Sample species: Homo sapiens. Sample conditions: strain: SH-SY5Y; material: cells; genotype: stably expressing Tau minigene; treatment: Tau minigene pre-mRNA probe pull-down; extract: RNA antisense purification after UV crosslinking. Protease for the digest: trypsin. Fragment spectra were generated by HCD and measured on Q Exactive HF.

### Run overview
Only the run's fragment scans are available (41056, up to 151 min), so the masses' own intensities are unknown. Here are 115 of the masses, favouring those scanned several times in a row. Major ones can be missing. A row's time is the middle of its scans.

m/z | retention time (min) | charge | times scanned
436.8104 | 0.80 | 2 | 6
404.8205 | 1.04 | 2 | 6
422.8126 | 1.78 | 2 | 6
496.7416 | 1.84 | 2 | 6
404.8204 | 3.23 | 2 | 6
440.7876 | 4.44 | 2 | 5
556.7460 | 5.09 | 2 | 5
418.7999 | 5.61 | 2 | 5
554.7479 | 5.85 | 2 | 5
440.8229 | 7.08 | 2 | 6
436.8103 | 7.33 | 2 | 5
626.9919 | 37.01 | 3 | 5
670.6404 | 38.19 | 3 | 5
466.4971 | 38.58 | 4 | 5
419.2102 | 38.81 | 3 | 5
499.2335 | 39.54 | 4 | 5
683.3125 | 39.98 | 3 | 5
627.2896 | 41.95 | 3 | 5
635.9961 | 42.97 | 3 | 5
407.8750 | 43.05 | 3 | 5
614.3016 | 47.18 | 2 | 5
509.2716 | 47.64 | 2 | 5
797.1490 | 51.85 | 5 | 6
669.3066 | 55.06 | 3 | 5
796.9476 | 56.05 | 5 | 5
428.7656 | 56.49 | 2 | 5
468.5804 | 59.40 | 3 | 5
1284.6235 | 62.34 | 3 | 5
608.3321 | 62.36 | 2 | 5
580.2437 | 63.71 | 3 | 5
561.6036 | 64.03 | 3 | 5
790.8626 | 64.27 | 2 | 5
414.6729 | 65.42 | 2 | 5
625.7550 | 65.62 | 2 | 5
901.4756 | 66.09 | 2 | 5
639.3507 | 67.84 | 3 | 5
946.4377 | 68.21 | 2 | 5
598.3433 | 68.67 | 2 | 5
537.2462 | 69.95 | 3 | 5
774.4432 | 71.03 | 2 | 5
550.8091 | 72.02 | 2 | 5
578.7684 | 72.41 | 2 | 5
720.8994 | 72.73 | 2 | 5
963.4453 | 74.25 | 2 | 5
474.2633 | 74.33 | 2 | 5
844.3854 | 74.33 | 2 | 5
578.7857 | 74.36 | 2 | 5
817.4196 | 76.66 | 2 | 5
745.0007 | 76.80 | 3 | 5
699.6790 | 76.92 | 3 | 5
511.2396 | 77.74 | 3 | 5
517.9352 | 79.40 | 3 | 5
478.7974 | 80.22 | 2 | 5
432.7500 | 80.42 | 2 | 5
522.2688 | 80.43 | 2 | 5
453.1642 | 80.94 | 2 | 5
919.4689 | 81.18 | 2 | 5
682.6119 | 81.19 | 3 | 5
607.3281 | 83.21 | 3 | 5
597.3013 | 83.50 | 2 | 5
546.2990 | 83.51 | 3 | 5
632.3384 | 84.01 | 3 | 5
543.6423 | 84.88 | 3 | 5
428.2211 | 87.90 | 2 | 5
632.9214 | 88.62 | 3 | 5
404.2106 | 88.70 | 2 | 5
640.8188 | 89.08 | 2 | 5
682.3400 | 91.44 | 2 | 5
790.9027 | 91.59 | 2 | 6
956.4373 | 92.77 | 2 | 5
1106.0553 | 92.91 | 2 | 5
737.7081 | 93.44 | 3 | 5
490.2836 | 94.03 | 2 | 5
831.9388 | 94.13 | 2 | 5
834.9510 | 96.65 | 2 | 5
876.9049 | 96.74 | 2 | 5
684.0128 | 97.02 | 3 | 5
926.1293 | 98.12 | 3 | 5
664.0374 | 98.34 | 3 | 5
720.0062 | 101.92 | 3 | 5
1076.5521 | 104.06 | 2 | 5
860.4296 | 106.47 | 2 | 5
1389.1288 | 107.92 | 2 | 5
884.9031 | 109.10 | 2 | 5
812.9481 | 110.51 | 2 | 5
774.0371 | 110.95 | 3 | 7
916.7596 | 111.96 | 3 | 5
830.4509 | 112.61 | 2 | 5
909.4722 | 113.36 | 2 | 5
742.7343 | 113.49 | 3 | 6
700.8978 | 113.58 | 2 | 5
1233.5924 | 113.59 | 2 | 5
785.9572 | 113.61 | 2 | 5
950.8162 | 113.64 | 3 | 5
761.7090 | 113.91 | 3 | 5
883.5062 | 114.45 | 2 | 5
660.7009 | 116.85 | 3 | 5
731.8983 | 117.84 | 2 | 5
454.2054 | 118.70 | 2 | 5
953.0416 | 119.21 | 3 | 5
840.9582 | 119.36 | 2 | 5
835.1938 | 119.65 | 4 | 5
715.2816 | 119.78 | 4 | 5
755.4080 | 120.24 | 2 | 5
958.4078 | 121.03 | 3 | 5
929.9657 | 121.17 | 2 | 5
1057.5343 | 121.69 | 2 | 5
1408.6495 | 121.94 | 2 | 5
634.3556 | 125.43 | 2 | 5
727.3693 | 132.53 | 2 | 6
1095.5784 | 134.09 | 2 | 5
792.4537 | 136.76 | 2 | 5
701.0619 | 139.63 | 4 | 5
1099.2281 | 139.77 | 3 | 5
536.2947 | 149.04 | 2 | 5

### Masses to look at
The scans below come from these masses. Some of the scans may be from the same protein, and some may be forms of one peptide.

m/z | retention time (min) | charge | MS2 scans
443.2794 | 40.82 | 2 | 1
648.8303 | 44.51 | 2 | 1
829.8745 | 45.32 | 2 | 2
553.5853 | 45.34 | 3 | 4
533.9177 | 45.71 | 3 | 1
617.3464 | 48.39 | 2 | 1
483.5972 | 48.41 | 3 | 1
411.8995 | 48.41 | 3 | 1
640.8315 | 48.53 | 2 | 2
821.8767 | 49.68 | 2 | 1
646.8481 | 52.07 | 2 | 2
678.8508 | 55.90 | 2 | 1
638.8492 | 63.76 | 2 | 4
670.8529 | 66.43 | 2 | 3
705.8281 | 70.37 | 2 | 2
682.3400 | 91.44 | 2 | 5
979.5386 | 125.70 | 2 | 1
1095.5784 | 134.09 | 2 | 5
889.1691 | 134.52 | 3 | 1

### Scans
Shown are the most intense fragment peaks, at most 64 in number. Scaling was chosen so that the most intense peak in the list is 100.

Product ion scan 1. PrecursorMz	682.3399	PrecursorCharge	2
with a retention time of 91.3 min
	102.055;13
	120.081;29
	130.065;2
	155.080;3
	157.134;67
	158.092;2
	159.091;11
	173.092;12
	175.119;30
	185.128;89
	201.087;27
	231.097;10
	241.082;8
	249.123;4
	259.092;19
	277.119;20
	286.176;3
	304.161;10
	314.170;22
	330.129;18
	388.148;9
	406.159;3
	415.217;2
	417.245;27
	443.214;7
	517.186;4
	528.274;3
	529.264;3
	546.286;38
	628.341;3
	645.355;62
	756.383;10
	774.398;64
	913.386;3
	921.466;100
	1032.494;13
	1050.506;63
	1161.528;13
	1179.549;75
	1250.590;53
Putative peptide: IAEEFEVELER
Reliability: near certain
Close rivals: none in contention
From: Pyruvate carboxylase, mitochondrial (PC, P11498)
Marked peaks:
ion	m/z
y1+	175.119
y2+	304.161
y3+	417.245
y4+	546.286
y5+	645.355
y6+	774.398
y7+	921.466
y8+	1050.506
y9+	1179.549
y10+	1250.590
b2+	185.128
b3+	314.170
b4+	443.214
y1-NH3+	158.092
y4-H2O+	528.274
y4-NH3+	529.264
y6-H2O+	756.383
y8-H2O+	1032.494
a2+	157.134
a3+	286.176
a4+	415.217
internal AE-CO	173.092
internal AE	201.087
internal EE-CO	231.097
internal EE-H2O	241.082
internal EF-CO	249.123
internal EE	259.092
internal EF	277.119
internal AEE	330.129
internal EEF-H2O	388.148
internal EEF	406.159
immonium E	102.055
immonium F	120.081

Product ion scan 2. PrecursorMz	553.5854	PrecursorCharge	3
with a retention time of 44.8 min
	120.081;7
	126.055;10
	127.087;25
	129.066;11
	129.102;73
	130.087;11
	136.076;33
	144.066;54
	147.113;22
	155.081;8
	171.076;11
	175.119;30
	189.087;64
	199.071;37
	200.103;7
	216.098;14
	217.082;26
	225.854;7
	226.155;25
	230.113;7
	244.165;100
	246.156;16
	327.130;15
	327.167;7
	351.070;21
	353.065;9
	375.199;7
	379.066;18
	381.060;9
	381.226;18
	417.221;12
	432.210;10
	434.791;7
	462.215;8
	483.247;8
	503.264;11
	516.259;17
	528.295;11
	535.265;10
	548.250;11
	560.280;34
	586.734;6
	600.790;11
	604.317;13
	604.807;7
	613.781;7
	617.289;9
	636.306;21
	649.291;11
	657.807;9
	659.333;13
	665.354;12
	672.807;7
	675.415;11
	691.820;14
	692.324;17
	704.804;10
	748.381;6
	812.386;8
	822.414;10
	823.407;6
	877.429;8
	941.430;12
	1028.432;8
Putative peptide: unassigned

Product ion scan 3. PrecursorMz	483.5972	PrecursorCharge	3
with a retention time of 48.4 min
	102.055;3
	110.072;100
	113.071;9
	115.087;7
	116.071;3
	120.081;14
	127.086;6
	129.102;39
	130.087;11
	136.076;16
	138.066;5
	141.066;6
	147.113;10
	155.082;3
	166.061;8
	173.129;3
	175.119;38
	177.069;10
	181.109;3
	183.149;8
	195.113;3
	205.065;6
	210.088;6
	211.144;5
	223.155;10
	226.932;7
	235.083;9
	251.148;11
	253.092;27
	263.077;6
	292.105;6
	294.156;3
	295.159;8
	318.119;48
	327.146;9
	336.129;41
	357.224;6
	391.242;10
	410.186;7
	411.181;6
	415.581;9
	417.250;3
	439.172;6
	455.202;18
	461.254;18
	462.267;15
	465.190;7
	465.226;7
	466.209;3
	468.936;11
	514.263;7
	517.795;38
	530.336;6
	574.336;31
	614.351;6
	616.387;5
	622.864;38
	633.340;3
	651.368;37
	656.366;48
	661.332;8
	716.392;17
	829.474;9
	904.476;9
Putative peptide: M(ox)GPLINRPHLER
Reliability: near certain
Close rivals: none in contention
From: 4-trimethylaminobutyraldehyde dehydrogenase (ALDH9A1, P49189)
Marked peaks:
ion	m/z
y1+	175.119
y3+	417.250
y7++	461.254
y8++	517.795
y9++	574.336
y10++	622.864
y10+++	415.581
b2+	205.065
y5-H2O+	633.340
y7-NH3+	904.476
y10-NH3++	614.351
b2-CH4SO+	141.066
a2+	177.069
prec-CH4SO+++	462.267
immonium E	102.055
immonium H	110.072

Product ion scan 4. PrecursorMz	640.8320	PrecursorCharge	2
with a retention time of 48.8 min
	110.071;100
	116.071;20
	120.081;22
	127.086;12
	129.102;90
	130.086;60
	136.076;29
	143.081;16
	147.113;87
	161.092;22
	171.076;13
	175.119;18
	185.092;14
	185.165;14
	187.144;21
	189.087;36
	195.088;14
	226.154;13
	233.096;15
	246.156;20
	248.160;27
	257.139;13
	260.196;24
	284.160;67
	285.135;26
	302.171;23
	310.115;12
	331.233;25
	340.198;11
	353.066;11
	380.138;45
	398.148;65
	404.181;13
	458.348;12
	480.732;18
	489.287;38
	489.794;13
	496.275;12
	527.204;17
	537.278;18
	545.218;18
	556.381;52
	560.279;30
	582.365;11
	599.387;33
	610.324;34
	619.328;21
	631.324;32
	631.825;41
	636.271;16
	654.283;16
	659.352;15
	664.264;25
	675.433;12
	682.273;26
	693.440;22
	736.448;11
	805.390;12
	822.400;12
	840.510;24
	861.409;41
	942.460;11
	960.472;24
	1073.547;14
Putative peptide: EMHFHPK(carb)ALK
Reliability: very likely
Close rivals: none in contention
From: Pyruvate carboxylase, mitochondrial (PC, P11498)
Marked peaks:
ion	m/z
y1+	147.113
y2+	260.196
y3+	331.233
y5+	599.387
y6+	736.448
b3+	398.148
b4+	545.218
b5+	682.273
y1-H2O+	129.102
y1-NH3+	130.086
y5-NH3+	582.365
b3-H2O+	380.138
b4-H2O+	527.204
b5-H2O+	664.264
a2+	233.096
a5+	654.283
prec-H2O++	631.825
internal PK(carb)A	340.198
immonium H	110.071
immonium F	120.081

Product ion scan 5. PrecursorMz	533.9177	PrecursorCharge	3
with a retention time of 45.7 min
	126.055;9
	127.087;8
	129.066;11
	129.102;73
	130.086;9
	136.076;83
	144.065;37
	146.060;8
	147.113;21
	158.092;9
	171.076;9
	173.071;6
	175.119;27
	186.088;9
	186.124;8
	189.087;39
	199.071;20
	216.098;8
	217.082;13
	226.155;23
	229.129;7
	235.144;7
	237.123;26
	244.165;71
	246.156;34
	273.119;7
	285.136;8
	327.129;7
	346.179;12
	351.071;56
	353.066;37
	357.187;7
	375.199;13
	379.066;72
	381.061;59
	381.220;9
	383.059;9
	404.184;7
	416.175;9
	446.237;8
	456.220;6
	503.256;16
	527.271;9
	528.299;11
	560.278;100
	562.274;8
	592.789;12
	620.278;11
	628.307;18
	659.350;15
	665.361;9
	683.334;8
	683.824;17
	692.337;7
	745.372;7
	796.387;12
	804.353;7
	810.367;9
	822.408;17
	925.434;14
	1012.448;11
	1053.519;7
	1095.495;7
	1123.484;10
Putative peptide: DTQAMKEMHFHPK
Reliability: near certain
Close rivals: none in contention
From: Pyruvate carboxylase, mitochondrial (PC, P11498)
Marked peaks:
ion	m/z
y1+	147.113
y2+	244.165
y3+	381.220
y4+	528.299
y5+	665.361
y6+	796.387
y7+	925.434
y8+	1053.519
y8++	527.271
y9++	592.789
y10++	628.307
y11++	692.337
b2+	217.082
b4+	416.175
b7+	804.353
y1-H2O+	129.102
y1-NH3+	130.086
y2-H2O+	226.155
y11-H2O++	683.334
y11-NH3++	683.824
b2-H2O+	199.071
b3-H2O+	327.129
a2+	189.087

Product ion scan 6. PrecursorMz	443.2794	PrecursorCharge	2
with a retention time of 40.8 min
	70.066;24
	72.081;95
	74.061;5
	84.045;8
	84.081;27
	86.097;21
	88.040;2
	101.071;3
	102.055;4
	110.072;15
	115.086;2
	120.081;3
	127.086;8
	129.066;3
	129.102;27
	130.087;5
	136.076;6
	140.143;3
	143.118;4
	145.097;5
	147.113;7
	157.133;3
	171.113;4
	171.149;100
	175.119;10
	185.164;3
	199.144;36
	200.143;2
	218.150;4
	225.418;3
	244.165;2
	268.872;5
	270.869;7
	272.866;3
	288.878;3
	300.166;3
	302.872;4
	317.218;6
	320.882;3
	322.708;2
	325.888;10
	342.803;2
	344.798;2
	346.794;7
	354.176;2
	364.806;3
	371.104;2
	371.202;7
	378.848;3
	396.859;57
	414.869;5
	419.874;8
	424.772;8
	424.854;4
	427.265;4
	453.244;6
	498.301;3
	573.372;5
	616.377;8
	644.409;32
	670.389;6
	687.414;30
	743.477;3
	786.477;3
Putative peptide: VVAGAK(carb)VAK
Reliability: very likely
Close rivals: none in contention
From: Pyruvate carboxylase, mitochondrial (PC, P11498)
Marked peaks:
ion	m/z
y1+	147.113
y2+	218.150
y3+	317.218
y6+	616.377
y7+	687.414
y8+	786.477
b2+	199.144
y1-H2O+	129.102
y1-NH3+	130.087
y7-NH3+	670.389
a2+	171.149
internal AG-CO	101.071
internal AG	129.066
internal VA-CO	143.118
internal VA	171.113
internal GAK(carb)	300.166
internal AGAK(carb)	371.202
immonium V	72.081
immonium K-NH3	84.081

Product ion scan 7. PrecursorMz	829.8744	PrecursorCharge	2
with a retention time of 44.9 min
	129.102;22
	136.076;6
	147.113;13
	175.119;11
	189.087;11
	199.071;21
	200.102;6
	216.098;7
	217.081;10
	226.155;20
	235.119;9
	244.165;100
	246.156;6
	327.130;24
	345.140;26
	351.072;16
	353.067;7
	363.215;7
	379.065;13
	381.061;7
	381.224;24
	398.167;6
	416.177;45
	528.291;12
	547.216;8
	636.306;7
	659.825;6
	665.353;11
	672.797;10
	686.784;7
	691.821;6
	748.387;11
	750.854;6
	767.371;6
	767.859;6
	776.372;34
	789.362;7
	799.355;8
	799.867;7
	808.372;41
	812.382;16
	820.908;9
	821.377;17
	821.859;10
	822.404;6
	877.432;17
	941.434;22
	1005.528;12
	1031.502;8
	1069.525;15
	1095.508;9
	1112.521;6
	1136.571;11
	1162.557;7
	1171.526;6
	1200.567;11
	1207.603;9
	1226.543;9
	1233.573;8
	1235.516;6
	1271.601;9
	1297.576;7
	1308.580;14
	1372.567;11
Compared with scan 5, this peptide measures about 59.00 Da heavier. Shared peaks include scan 5's b2+, b4+, y1+, y2+, y3+, y4+ and y5+. Shifted by that mass: scan 5's y8+ to 1112.521.
Putative peptide: DTQAMK(carb)EM(ox)HFHPK
Reliability: very likely
Close rivals: none in contention
From: Pyruvate carboxylase, mitochondrial (PC, P11498)
Marked peaks:
ion	m/z
y1+	147.113
y2+	244.165
y3+	381.224
y4+	528.291
y5+	665.353
y6+	812.382
y7+	941.434
y8+	1112.521
b2+	217.081
b3+	345.140
b4+	416.177
b5+	547.216
y1-H2O+	129.102
y2-H2O+	226.155
y3-H2O+	363.215
y6-CH4SO+	748.387
y7-CH4SO+	877.432
y8-NH3+	1095.508
y9-NH3+	1226.543
y10-NH3+	1297.576
b2-H2O+	199.071
b3-H2O+	327.130
b4-H2O+	398.167
a2+	189.087
internal QA	200.102
internal HP	235.119

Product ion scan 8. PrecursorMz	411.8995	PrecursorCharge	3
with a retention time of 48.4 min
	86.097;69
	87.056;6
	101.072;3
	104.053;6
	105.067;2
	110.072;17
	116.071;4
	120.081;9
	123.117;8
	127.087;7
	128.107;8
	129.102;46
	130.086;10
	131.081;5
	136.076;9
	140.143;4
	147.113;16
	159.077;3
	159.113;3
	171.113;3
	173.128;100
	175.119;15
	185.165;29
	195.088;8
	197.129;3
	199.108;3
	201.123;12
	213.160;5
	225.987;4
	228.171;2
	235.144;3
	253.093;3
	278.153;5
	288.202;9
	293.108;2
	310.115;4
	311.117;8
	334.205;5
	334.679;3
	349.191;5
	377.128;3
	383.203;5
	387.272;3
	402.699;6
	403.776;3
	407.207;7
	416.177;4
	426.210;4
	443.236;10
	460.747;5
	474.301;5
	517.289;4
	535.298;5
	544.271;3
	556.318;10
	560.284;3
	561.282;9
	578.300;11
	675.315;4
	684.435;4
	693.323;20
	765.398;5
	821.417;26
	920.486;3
Putative peptide: SILVKDTQAMK
Reliability: near certain
Close rivals: none in contention
From: Pyruvate carboxylase, mitochondrial (PC, P11498)
Marked peaks:
ion	m/z
y1+	147.113
y2+	278.153
y3+	349.191
y5+	578.300
y6+	693.323
y7+	821.417
y8+	920.486
y8++	460.747
y9++	517.289
b2+	201.123
y1-H2O+	129.102
y1-NH3+	130.086
y5-H2O+	560.284
y6-H2O+	675.315
y7-NH3++	402.699
a2+	173.128
internal LV-CO	185.165
internal LV	213.160
internal VK	228.171
internal DTQA	416.177
immonium L/I	86.097
immonium Q	101.072
immonium M	104.053

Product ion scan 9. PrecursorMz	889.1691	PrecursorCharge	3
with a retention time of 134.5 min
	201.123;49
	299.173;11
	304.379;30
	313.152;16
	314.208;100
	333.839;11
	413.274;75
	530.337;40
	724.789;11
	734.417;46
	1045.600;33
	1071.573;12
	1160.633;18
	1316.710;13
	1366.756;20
Putative peptide: SLLVIPNTLAVNAAQDSTDLVAK(carb)LR
Reliability: toss-up
Close rivals: none in contention
From: T-complex protein 1 subunit alpha (TCP1, P17987), if the peptide is right
Marked peaks:
ion	m/z
y4+	530.337
y9+	1045.600
y10+	1160.633
b2+	201.123
b3+	314.208
b4+	413.274
internal PNT	313.152

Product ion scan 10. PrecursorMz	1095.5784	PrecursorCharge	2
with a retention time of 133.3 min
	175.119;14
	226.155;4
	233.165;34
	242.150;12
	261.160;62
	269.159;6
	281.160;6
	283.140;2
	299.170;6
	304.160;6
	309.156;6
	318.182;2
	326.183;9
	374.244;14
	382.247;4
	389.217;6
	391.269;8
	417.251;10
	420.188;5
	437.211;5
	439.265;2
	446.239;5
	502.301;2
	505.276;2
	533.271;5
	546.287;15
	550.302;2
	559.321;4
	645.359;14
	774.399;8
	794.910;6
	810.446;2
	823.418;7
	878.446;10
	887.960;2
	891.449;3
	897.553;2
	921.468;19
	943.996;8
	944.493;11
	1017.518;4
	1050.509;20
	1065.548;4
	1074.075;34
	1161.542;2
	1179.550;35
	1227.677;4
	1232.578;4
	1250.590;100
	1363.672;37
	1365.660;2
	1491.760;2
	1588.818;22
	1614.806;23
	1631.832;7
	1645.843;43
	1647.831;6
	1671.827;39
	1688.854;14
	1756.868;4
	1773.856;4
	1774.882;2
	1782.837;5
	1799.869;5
Compared with scan 1, the neutral mass is about 826.48 Da heavier. Shared peaks include scan 1's y3+, y4+, y5+, y6+, y7+, y8+, y9+ and y10+.
Putative peptide: LFLQGPK(carb)IAEEFEVELER
Reliability: very likely
Close rivals: none in contention
From: Pyruvate carboxylase, mitochondrial (PC, P11498)
Marked peaks:
ion	m/z
y1+	175.119
y2+	304.160
y3+	417.251
y4+	546.287
y5+	645.359
y6+	774.399
y7+	921.468
y8+	1050.509
y9+	1179.550
y10+	1250.590
y11+	1363.672
y13+	1631.832
y14+	1688.854
b2+	261.160
b3+	374.244
b4+	502.301
b5+	559.321
b16++	943.996
y9-H2O+	1161.542
y10-H2O+	1232.578
y13-NH3+	1614.806
y14-NH3+	1671.827
y15-NH3+	1799.869
b7-NH3+	810.446
b15-NH3+	1756.868
b15-H2O++	878.446
a2+	233.165
internal LQ	242.150
internal PK(carb)	269.159
internal QGP	283.140
internal LQG	299.170
internal GPK(carb)	326.183
internal PK(carb)I	382.247
internal FLQ	389.217
internal GPK(carb)I	439.265
internal FLQG	446.239
b16++ isotope	944.493

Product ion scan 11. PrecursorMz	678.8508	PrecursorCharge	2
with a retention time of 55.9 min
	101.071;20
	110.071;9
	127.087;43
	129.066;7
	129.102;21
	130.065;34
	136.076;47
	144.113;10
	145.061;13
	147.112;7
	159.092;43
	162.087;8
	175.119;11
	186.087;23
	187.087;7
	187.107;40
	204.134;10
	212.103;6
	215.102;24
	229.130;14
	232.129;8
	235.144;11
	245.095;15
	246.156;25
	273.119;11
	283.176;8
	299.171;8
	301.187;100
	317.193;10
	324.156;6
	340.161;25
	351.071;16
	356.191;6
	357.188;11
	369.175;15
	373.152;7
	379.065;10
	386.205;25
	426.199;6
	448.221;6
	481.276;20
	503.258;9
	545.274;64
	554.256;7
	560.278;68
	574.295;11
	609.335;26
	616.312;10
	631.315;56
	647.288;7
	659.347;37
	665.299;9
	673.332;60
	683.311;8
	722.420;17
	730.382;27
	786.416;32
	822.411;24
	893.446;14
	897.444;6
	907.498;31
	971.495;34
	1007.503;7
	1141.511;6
Putative peptide: DVK(carb)GQIGAPM(ox)PGK
Reliability: very likely
Close rivals: none in contention
From: Pyruvate carboxylase, mitochondrial (PC, P11498)
Marked peaks:
ion	m/z
y1+	147.112
y2+	204.134
y3+	301.187
y4+	448.221
y5+	545.274
y6+	616.312
y7+	673.332
y8+	786.416
y10+	971.495
b2+	215.102
b3+	386.205
y1-H2O+	129.102
y3-H2O+	283.176
y5-CH4SO+	481.276
y7-CH4SO+	609.335
y8-CH4SO+	722.420
y9-NH3+	897.444
y10-CH4SO+	907.498
b3-NH3+	369.175
b4-NH3+	426.199
b5-NH3+	554.256
a2+	187.107
internal GQI	299.171
internal GQIG	356.191
internal K(carb)GQ	357.188
internal GAPM(ox)	373.152
immonium Q	101.071

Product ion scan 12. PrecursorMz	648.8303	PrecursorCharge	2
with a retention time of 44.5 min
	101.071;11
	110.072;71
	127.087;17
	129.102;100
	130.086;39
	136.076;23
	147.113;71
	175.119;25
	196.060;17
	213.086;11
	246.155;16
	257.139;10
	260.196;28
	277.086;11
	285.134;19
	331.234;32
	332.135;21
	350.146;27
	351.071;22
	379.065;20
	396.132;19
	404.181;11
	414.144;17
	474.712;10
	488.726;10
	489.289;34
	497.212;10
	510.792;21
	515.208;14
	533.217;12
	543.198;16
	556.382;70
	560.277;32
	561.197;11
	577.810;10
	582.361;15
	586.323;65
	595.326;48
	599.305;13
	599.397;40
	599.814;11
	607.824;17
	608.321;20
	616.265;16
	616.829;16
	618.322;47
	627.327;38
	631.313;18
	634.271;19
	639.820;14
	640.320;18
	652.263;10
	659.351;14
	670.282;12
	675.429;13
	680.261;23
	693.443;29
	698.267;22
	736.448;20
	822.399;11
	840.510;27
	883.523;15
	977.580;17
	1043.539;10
Against scan 4, the neutral mass is about 16.00 Da heavier. Recurring here: scan 4's y1+, y2+, y3+, y5+ and y6+. Moved by the same mass: that scan's b3+ to 414.144, b5+ to 698.267.
Putative peptide: EM(ox)HFHPK(carb)ALK
Reliability: very likely
Close rivals: none in contention
From: Pyruvate carboxylase, mitochondrial (PC, P11498)
Marked peaks:
ion	m/z
y1+	147.113
y2+	260.196
y3+	331.234
y5+	599.397
y6+	736.448
y7+	883.523
y8++	510.792
b2+	277.086
b3+	414.144
b5+	698.267
y1-H2O+	129.102
y1-NH3+	130.086
y5-NH3+	582.361
b2-CH4SO+	213.086
b3-CH4SO+	350.146
b3-H2O+	396.132
b4-CH4SO+	497.212
b4-H2O+	543.198
b5-CH4SO+	634.271
b5-H2O+	680.261
b7-H2O++	474.712
prec-CH4SO++	616.829
prec-H2O++	639.820
prec-NH3++	640.320
immonium H	110.072

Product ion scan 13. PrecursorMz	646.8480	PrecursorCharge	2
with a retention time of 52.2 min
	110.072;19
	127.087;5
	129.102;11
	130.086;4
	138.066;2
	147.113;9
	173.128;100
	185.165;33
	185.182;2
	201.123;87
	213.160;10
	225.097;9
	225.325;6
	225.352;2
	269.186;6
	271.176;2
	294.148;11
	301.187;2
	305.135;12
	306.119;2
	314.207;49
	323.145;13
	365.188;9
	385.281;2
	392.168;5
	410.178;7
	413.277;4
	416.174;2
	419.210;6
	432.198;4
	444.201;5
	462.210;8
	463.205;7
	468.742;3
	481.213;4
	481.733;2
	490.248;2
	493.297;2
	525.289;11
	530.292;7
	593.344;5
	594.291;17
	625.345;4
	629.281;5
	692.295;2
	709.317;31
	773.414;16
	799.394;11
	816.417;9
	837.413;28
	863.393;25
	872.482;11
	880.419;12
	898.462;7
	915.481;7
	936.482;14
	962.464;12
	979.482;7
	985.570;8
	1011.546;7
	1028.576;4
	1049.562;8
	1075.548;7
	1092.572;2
Compared with scan 8, this peptide measures about 59.00 Da heavier. Recurring here: that scan's b2+ and y1+. Moved by the same mass, divided by the ion's charge: scan 8's y7+ to 880.419, y8+ to 979.482, y8++ to 490.248.
Putative peptide: SILVK(carb)DTQAM(ox)K
Reliability: very likely
Close rivals: none in contention
From: Pyruvate carboxylase, mitochondrial (PC, P11498)
Marked peaks:
ion	m/z
y1+	147.113
y2+	294.148
y3+	365.188
y5+	594.291
y6+	709.317
y7+	880.419
y8+	979.482
y8++	490.248
y9+	1092.572
b2+	201.123
b3+	314.207
b4+	413.277
y1-H2O+	129.102
y1-NH3+	130.086
y3-CH4SO+	301.187
y5-CH4SO+	530.292
y6-NH3+	692.295
y7-CH4SO+	816.417
y7-NH3+	863.393
y7-NH3++	432.198
y8-NH3+	962.464
y8-NH3++	481.733
y9-CH4SO+	1028.576
y9-NH3+	1075.548
a2+	173.128
a4+	385.281
internal LV-CO	185.165
internal LV	213.160
internal VK(carb)	271.176

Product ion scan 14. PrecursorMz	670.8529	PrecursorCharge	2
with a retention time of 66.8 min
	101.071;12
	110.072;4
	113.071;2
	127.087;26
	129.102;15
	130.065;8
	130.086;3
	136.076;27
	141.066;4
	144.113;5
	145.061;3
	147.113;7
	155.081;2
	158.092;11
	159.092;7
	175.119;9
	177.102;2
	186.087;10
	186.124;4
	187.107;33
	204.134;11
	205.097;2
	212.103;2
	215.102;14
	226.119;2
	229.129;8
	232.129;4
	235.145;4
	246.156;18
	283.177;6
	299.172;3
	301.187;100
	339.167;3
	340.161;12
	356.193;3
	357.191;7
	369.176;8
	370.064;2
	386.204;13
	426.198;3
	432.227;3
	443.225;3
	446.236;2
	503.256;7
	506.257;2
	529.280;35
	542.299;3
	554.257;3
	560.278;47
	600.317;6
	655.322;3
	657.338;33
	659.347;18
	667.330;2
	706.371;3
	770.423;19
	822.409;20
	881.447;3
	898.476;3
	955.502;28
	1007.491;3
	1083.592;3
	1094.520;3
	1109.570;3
Relative to scan 11, the neutral mass is about 16.00 Da lighter. Recurring here: scan 11's b2+, b3+, y1+, y2+ and y3+. Moved by the same mass: scan 11's y4+ to 432.227, y5+ to 529.280, y6+ to 600.317, y7+ to 657.338, y8+ to 770.423.
Putative peptide: DVK(carb)GQIGAPMPGK
Reliability: very likely
Close rivals: (carb)-DVKGQIGAPMPGK, long shot
From: Pyruvate carboxylase, mitochondrial (PC, P11498)
Marked peaks for the leading candidate:
ion	m/z
y1+	147.113
y2+	204.134
y3+	301.187
y4+	432.227
y5+	529.280
y6+	600.317
y7+	657.338
y8+	770.423
y9+	898.476
y10+	955.502
b2+	215.102
b3+	386.204
b4+	443.225
y1-H2O+	129.102
y1-NH3+	130.086
y2-H2O+	186.124
y3-H2O+	283.177
y9-NH3+	881.447
y11-NH3+	1109.570
b3-NH3+	369.176
b4-NH3+	426.198
b5-NH3+	554.257
b9-H2O++	446.236
b11-H2O++	560.278
a2+	187.107
internal PG-CO	127.087
internal PG	155.081
internal GQ-CO	158.092
internal GQ	186.087
internal GAP	226.119
internal K(carb)G	229.129
internal GQI	299.172
internal GQIG	356.193
immonium Q	101.071

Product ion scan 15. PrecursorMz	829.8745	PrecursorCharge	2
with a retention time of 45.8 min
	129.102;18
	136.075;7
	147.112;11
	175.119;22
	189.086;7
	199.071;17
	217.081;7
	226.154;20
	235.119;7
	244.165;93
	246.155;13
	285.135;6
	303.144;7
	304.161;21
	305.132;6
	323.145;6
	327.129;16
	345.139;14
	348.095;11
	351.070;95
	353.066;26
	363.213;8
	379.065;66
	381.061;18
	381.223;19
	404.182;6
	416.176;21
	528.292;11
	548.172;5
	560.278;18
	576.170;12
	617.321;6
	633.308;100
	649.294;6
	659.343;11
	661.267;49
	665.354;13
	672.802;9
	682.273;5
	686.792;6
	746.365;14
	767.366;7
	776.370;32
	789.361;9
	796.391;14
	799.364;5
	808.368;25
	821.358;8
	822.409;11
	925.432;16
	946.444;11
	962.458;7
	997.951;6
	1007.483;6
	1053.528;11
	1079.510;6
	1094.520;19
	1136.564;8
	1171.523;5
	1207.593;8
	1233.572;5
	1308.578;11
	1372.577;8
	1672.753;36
Same precursor as scan 7. A modification may sit on another residue here, which would move the fragments between the two sites. Shared peaks include scan 7's b2+, b3+, b4+, y1+, y2+, y3+, y4+ and y5+.
Putative peptide: DTQAM(ox)K(carb)EMHFHPK
Reliability: very likely
Close rivals: none in contention
From: Pyruvate carboxylase, mitochondrial (PC, P11498)
Marked peaks:
ion	m/z
y1+	147.112
y2+	244.165
y3+	381.223
y4+	528.292
y5+	665.354
y6+	796.391
y7+	925.432
b2+	217.081
b3+	345.139
b4+	416.176
y1-H2O+	129.102
y2-H2O+	226.154
y3-H2O+	363.213
y8-NH3+	1079.510
y10-NH3++	649.294
b2-H2O+	199.071
b3-H2O+	327.129
a2+	189.086
prec-NH3++	821.358

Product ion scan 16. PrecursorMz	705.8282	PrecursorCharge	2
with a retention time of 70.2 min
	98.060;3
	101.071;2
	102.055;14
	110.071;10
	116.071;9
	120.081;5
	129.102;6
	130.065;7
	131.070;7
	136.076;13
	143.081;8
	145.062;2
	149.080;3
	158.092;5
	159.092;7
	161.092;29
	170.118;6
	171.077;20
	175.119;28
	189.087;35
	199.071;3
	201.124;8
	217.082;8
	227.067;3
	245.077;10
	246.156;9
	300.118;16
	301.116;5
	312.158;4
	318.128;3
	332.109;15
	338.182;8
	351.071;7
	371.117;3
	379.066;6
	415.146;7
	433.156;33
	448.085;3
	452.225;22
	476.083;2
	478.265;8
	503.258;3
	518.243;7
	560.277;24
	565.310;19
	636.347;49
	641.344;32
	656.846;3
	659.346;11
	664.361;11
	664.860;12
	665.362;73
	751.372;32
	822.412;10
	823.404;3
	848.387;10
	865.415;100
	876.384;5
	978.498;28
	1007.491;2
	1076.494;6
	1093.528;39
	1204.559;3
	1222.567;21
Putative peptide: none found

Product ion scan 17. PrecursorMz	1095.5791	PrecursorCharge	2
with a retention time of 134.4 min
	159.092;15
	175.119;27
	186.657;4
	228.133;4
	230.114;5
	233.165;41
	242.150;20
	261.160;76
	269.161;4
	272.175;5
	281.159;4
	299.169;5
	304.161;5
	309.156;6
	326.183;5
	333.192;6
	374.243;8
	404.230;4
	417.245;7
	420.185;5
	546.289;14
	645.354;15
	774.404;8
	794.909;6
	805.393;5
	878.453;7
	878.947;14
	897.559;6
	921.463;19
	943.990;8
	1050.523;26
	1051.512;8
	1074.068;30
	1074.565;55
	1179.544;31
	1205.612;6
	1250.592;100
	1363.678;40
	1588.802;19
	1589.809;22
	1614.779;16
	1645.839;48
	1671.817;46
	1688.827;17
Putative peptide: unknown

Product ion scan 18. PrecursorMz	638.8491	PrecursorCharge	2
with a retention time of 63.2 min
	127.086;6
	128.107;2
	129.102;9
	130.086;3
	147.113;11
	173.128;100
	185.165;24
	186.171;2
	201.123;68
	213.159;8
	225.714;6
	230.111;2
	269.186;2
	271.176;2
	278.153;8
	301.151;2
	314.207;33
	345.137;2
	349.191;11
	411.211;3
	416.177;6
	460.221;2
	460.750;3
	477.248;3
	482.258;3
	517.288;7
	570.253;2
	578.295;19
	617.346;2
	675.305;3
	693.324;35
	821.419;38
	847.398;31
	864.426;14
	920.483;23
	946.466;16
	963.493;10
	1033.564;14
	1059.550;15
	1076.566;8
Compared with scan 13, this peptide measures about 16.00 Da lighter. Recurring here: that scan's b2+, b3+ and y1+. Moved by the same mass: scan 13's y2+ to 278.153, y3+ to 349.191, y5+ to 578.295, y6+ to 693.324, y7+ to 864.426.
Putative peptide: SILVK(carb)DTQAMK
Reliability: very likely
Close rivals: none in contention
From: Pyruvate carboxylase, mitochondrial (PC, P11498)
Marked peaks:
ion	m/z
y1+	147.113
y2+	278.153
y3+	349.191
y4+	477.248
y5+	578.295
y6+	693.324
y7+	864.426
y8+	963.493
y9+	1076.566
b2+	201.123
b3+	314.207
y1-H2O+	129.102
y1-NH3+	130.086
y4-NH3+	460.221
y7-NH3+	847.398
y8-NH3+	946.466
y9-NH3+	1059.550
a2+	173.128
internal LV-CO	185.165
internal LV	213.159
internal VK(carb)	271.176
internal TQA	301.151
internal DTQ	345.137
internal DTQA	416.177

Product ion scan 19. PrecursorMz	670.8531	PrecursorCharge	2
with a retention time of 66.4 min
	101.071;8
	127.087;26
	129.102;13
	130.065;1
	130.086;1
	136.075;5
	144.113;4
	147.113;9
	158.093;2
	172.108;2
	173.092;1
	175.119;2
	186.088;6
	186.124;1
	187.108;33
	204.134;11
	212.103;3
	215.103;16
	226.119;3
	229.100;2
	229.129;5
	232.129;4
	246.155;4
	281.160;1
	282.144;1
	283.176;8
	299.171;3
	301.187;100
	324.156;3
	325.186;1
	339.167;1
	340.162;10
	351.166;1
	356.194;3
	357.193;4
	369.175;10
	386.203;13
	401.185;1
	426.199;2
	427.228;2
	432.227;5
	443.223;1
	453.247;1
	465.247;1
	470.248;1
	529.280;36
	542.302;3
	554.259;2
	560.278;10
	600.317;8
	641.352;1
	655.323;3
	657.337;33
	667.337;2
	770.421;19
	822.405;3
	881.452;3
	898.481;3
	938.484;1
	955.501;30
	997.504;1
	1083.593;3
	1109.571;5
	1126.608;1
Same precursor as scan 14 and at about the same time. Shared peaks include that scan's y3+, y4+, y5+, y6+, y7+, y8+, y9+ and y10+.
Putative peptide: DVK(carb)GQIGAPMPGK
Reliability: very likely
Close rivals: none in contention
From: Pyruvate carboxylase, mitochondrial (PC, P11498)
Marked peaks:
ion	m/z
y1+	147.113
y2+	204.134
y3+	301.187
y4+	432.227
y5+	529.280
y6+	600.317
y7+	657.337
y8+	770.421
y9+	898.481
y10+	955.501
y11+	1126.608
b2+	215.103
b3+	386.203
b4+	443.223
y1-H2O+	129.102
y1-NH3+	130.086
y2-H2O+	186.124
y3-H2O+	283.176
y9-NH3+	881.452
y10-NH3+	938.484
y11-NH3+	1109.571
b3-NH3+	369.175
b4-NH3+	426.199
b5-NH3+	554.259
b6-NH3+	667.337
a2+	187.108
internal GQ-CO	158.093
internal GQ	186.088
internal GAP	226.119
internal PM	229.100
internal K(carb)G	229.129
internal GQI	299.171
internal GQIG	356.194
immonium Q	101.071

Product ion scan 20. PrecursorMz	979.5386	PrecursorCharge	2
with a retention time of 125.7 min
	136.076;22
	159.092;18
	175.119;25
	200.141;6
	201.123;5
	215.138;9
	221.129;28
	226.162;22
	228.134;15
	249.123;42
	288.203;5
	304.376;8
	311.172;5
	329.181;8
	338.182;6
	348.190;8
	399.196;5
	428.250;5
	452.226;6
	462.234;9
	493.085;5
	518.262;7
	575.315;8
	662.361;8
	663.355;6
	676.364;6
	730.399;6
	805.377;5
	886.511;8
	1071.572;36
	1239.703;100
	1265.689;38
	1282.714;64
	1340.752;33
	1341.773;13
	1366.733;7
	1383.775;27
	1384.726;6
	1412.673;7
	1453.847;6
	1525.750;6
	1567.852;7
Putative peptide: TFVNITPAEVGVLVGK(carb)DR
Reliability: long shot
Close rivals: none in contention
From: Profilin-1 (PFN1, P07737), if the peptide is right
Marked peaks:
ion	m/z
y1+	175.119
y4+	518.262
y8+	886.511
y12+	1282.714
y13+	1383.775
b2+	249.123
b3+	348.190
b4+	462.234
b5+	575.315
b6+	676.364
y12-NH3+	1265.689
y13-NH3+	1366.733
a2+	221.129
internal NI-CO	200.141
internal IT	215.138
internal NI	228.134
internal NIT-H2O	311.172
internal NIT	329.181
internal VNIT	428.250

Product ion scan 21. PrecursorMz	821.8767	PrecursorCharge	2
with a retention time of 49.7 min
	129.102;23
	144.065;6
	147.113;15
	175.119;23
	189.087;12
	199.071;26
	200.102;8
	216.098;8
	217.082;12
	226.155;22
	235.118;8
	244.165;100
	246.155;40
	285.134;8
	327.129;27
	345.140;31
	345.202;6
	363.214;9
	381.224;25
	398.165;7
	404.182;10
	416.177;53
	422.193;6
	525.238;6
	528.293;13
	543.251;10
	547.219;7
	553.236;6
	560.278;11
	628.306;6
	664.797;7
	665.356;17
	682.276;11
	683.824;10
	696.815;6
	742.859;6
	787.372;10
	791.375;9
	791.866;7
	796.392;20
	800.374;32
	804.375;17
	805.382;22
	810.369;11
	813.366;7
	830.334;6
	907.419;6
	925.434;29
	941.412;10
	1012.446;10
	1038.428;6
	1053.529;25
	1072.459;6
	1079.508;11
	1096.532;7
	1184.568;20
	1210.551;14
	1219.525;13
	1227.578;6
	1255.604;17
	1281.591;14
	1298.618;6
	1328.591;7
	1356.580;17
Relative to scan 7, this peptide measures about 16.00 Da lighter. Shared peaks include scan 7's b3+, b4+, b5+, y1+, y2+, y3+, y4+ and y5+. Shifted by that mass: scan 7's y6+ to 796.392, y7+ to 925.434, y8+ to 1096.532.
Putative peptide: DTQAMK(carb)EMHFHPK
Reliability: very likely
Close rivals: none in contention
From: Pyruvate carboxylase, mitochondrial (PC, P11498)
Marked peaks:
ion	m/z
y1+	147.113
y2+	244.165
y3+	381.224
y4+	528.293
y5+	665.356
y6+	796.392
y7+	925.434
y8+	1096.532
y9+	1227.578
y10+	1298.618
b2+	217.082
b3+	345.140
b4+	416.177
b5+	547.219
y1-H2O+	129.102
y2-H2O+	226.155
y3-H2O+	363.214
y7-H2O+	907.419
y8-NH3+	1079.508
y9-NH3+	1210.551
y10-NH3+	1281.591
b2-H2O+	199.071
b3-H2O+	327.129
b4-H2O+	398.165
b7-NH3+	830.334
a2+	189.087
prec-NH3++	813.366
internal QA	200.102
internal HP	235.118
internal HF	285.134
internal HFH	422.193
internal MHFH	553.236

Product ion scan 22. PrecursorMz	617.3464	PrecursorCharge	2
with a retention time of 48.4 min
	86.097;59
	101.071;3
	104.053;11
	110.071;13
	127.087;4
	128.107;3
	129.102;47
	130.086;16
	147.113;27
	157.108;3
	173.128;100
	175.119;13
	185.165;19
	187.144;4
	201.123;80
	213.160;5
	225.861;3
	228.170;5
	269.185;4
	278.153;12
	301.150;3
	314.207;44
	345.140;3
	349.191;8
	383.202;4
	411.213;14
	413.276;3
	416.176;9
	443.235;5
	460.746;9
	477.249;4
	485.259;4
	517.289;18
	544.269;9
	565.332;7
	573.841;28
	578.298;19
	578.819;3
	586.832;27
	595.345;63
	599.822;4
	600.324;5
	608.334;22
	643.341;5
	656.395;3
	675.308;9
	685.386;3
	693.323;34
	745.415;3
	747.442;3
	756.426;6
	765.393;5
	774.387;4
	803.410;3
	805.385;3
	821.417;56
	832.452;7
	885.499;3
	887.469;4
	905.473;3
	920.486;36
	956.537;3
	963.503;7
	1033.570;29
Same neutral mass as scan 8, in a different charge state and at about the same time. The peaks in common include that scan's y2+, y3+, y5+, y6+, y7+, y8+, y8++ and y9++.
Putative peptide: SILVKDTQAMK
Reliability: near certain
Close rivals: none in contention
From: Pyruvate carboxylase, mitochondrial (PC, P11498)
Marked peaks:
ion	m/z
y1+	147.113
y2+	278.153
y3+	349.191
y4+	477.249
y5+	578.298
y6+	693.323
y7+	821.417
y7++	411.213
y8+	920.486
y8++	460.746
y9+	1033.570
y9++	517.289
b2+	201.123
b3+	314.207
b4+	413.276
b6+	656.395
b8+	885.499
b9+	956.537
y1-H2O+	129.102
y1-NH3+	130.086
y6-H2O+	675.308
y7-H2O+	803.410
a2+	173.128
internal LV-CO	185.165
internal LV	213.160
internal VK	228.170
internal TQA	301.150
internal DTQ	345.140
internal DTQA	416.176
immonium L/I	86.097
immonium Q	101.071
immonium M	104.053

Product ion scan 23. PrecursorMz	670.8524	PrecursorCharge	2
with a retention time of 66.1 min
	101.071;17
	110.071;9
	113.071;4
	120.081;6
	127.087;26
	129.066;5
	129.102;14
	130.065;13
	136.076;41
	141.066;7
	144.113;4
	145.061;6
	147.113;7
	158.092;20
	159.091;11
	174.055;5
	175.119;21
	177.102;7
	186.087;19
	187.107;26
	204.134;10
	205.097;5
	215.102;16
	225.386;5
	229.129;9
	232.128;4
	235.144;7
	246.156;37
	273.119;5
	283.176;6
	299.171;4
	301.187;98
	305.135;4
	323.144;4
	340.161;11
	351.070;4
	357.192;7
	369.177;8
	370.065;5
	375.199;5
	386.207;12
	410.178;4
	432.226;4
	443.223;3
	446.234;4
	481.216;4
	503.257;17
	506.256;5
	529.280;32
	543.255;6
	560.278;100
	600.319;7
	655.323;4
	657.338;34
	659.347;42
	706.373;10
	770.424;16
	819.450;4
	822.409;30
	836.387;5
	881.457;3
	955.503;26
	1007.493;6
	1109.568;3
The same precursor as scan 14. Recurring here: scan 14's y2+, y3+, y4+, y5+, y6+, y7+, y8+ and y10+.
Putative peptide: DVK(carb)GQIGAPMPGK
Reliability: very likely
Close rivals: none in contention
From: Pyruvate carboxylase, mitochondrial (PC, P11498)
Marked peaks:
ion	m/z
y1+	147.113
y2+	204.134
y3+	301.187
y4+	432.226
y5+	529.280
y6+	600.319
y7+	657.338
y8+	770.424
y10+	955.503
b2+	215.102
b3+	386.207
b4+	443.223
y1-H2O+	129.102
y3-H2O+	283.176
y9-NH3+	881.457
y11-NH3+	1109.568
b3-NH3+	369.177
b9-H2O++	446.234
b11-H2O++	560.278
a2+	187.107
internal GA	129.066
internal GQ-CO	158.092
internal GQ	186.087
internal K(carb)G	229.129
internal GQI	299.171
immonium Q	101.071

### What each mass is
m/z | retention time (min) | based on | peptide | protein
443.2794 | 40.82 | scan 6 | VVAGAK(carb)VAK | PC
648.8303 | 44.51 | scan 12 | EM(ox)HFHPK(carb)ALK | PC
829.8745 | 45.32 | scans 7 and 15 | DTQAM(ox)K(carb)EMHFHPK | PC
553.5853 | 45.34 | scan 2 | unassigned | -
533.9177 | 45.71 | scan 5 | DTQAMKEMHFHPK | PC
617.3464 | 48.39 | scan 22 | SILVKDTQAMK | PC
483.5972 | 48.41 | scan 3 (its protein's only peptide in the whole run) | M(ox)GPLINRPHLER | ALDH9A1 (rests on one peptide)
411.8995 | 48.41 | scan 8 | SILVKDTQAMK | PC
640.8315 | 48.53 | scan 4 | EMHFHPK(carb)ALK | PC
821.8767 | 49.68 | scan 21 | DTQAMK(carb)EMHFHPK | PC
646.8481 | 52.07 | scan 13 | SILVK(carb)DTQAM(ox)K | PC
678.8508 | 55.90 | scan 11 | DVK(carb)GQIGAPM(ox)PGK | PC
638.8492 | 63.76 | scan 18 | SILVK(carb)DTQAMK | PC
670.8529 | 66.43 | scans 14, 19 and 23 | DVK(carb)GQIGAPMPGK | PC
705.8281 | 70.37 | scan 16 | unassigned | -
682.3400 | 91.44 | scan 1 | IAEEFEVELER | PC
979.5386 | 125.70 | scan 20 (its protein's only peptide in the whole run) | TFVNITPAEVGVLVGK(carb)DR (only a guess) | PFN1, if the peptide is right (rests on one peptide)
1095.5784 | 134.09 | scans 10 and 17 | LFLQGPK(carb)IAEEFEVELER | PC
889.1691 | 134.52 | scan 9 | SLLVIPNTLAVNAAQDSTDLVAK(carb)LR (only a guess) | TCP1, if the peptide is right

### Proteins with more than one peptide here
- Scans 1, 4, 5, 6, 7, 8, 10, 11, 12, 13, 14, 15, 18, 19, 21, 22 and 23: 7 peptides of Pyruvate carboxylase, mitochondrial (PC, P11498). These scans cover residues 1037-1054, 1086-1119 and 1125-1133 of its 1178 residues.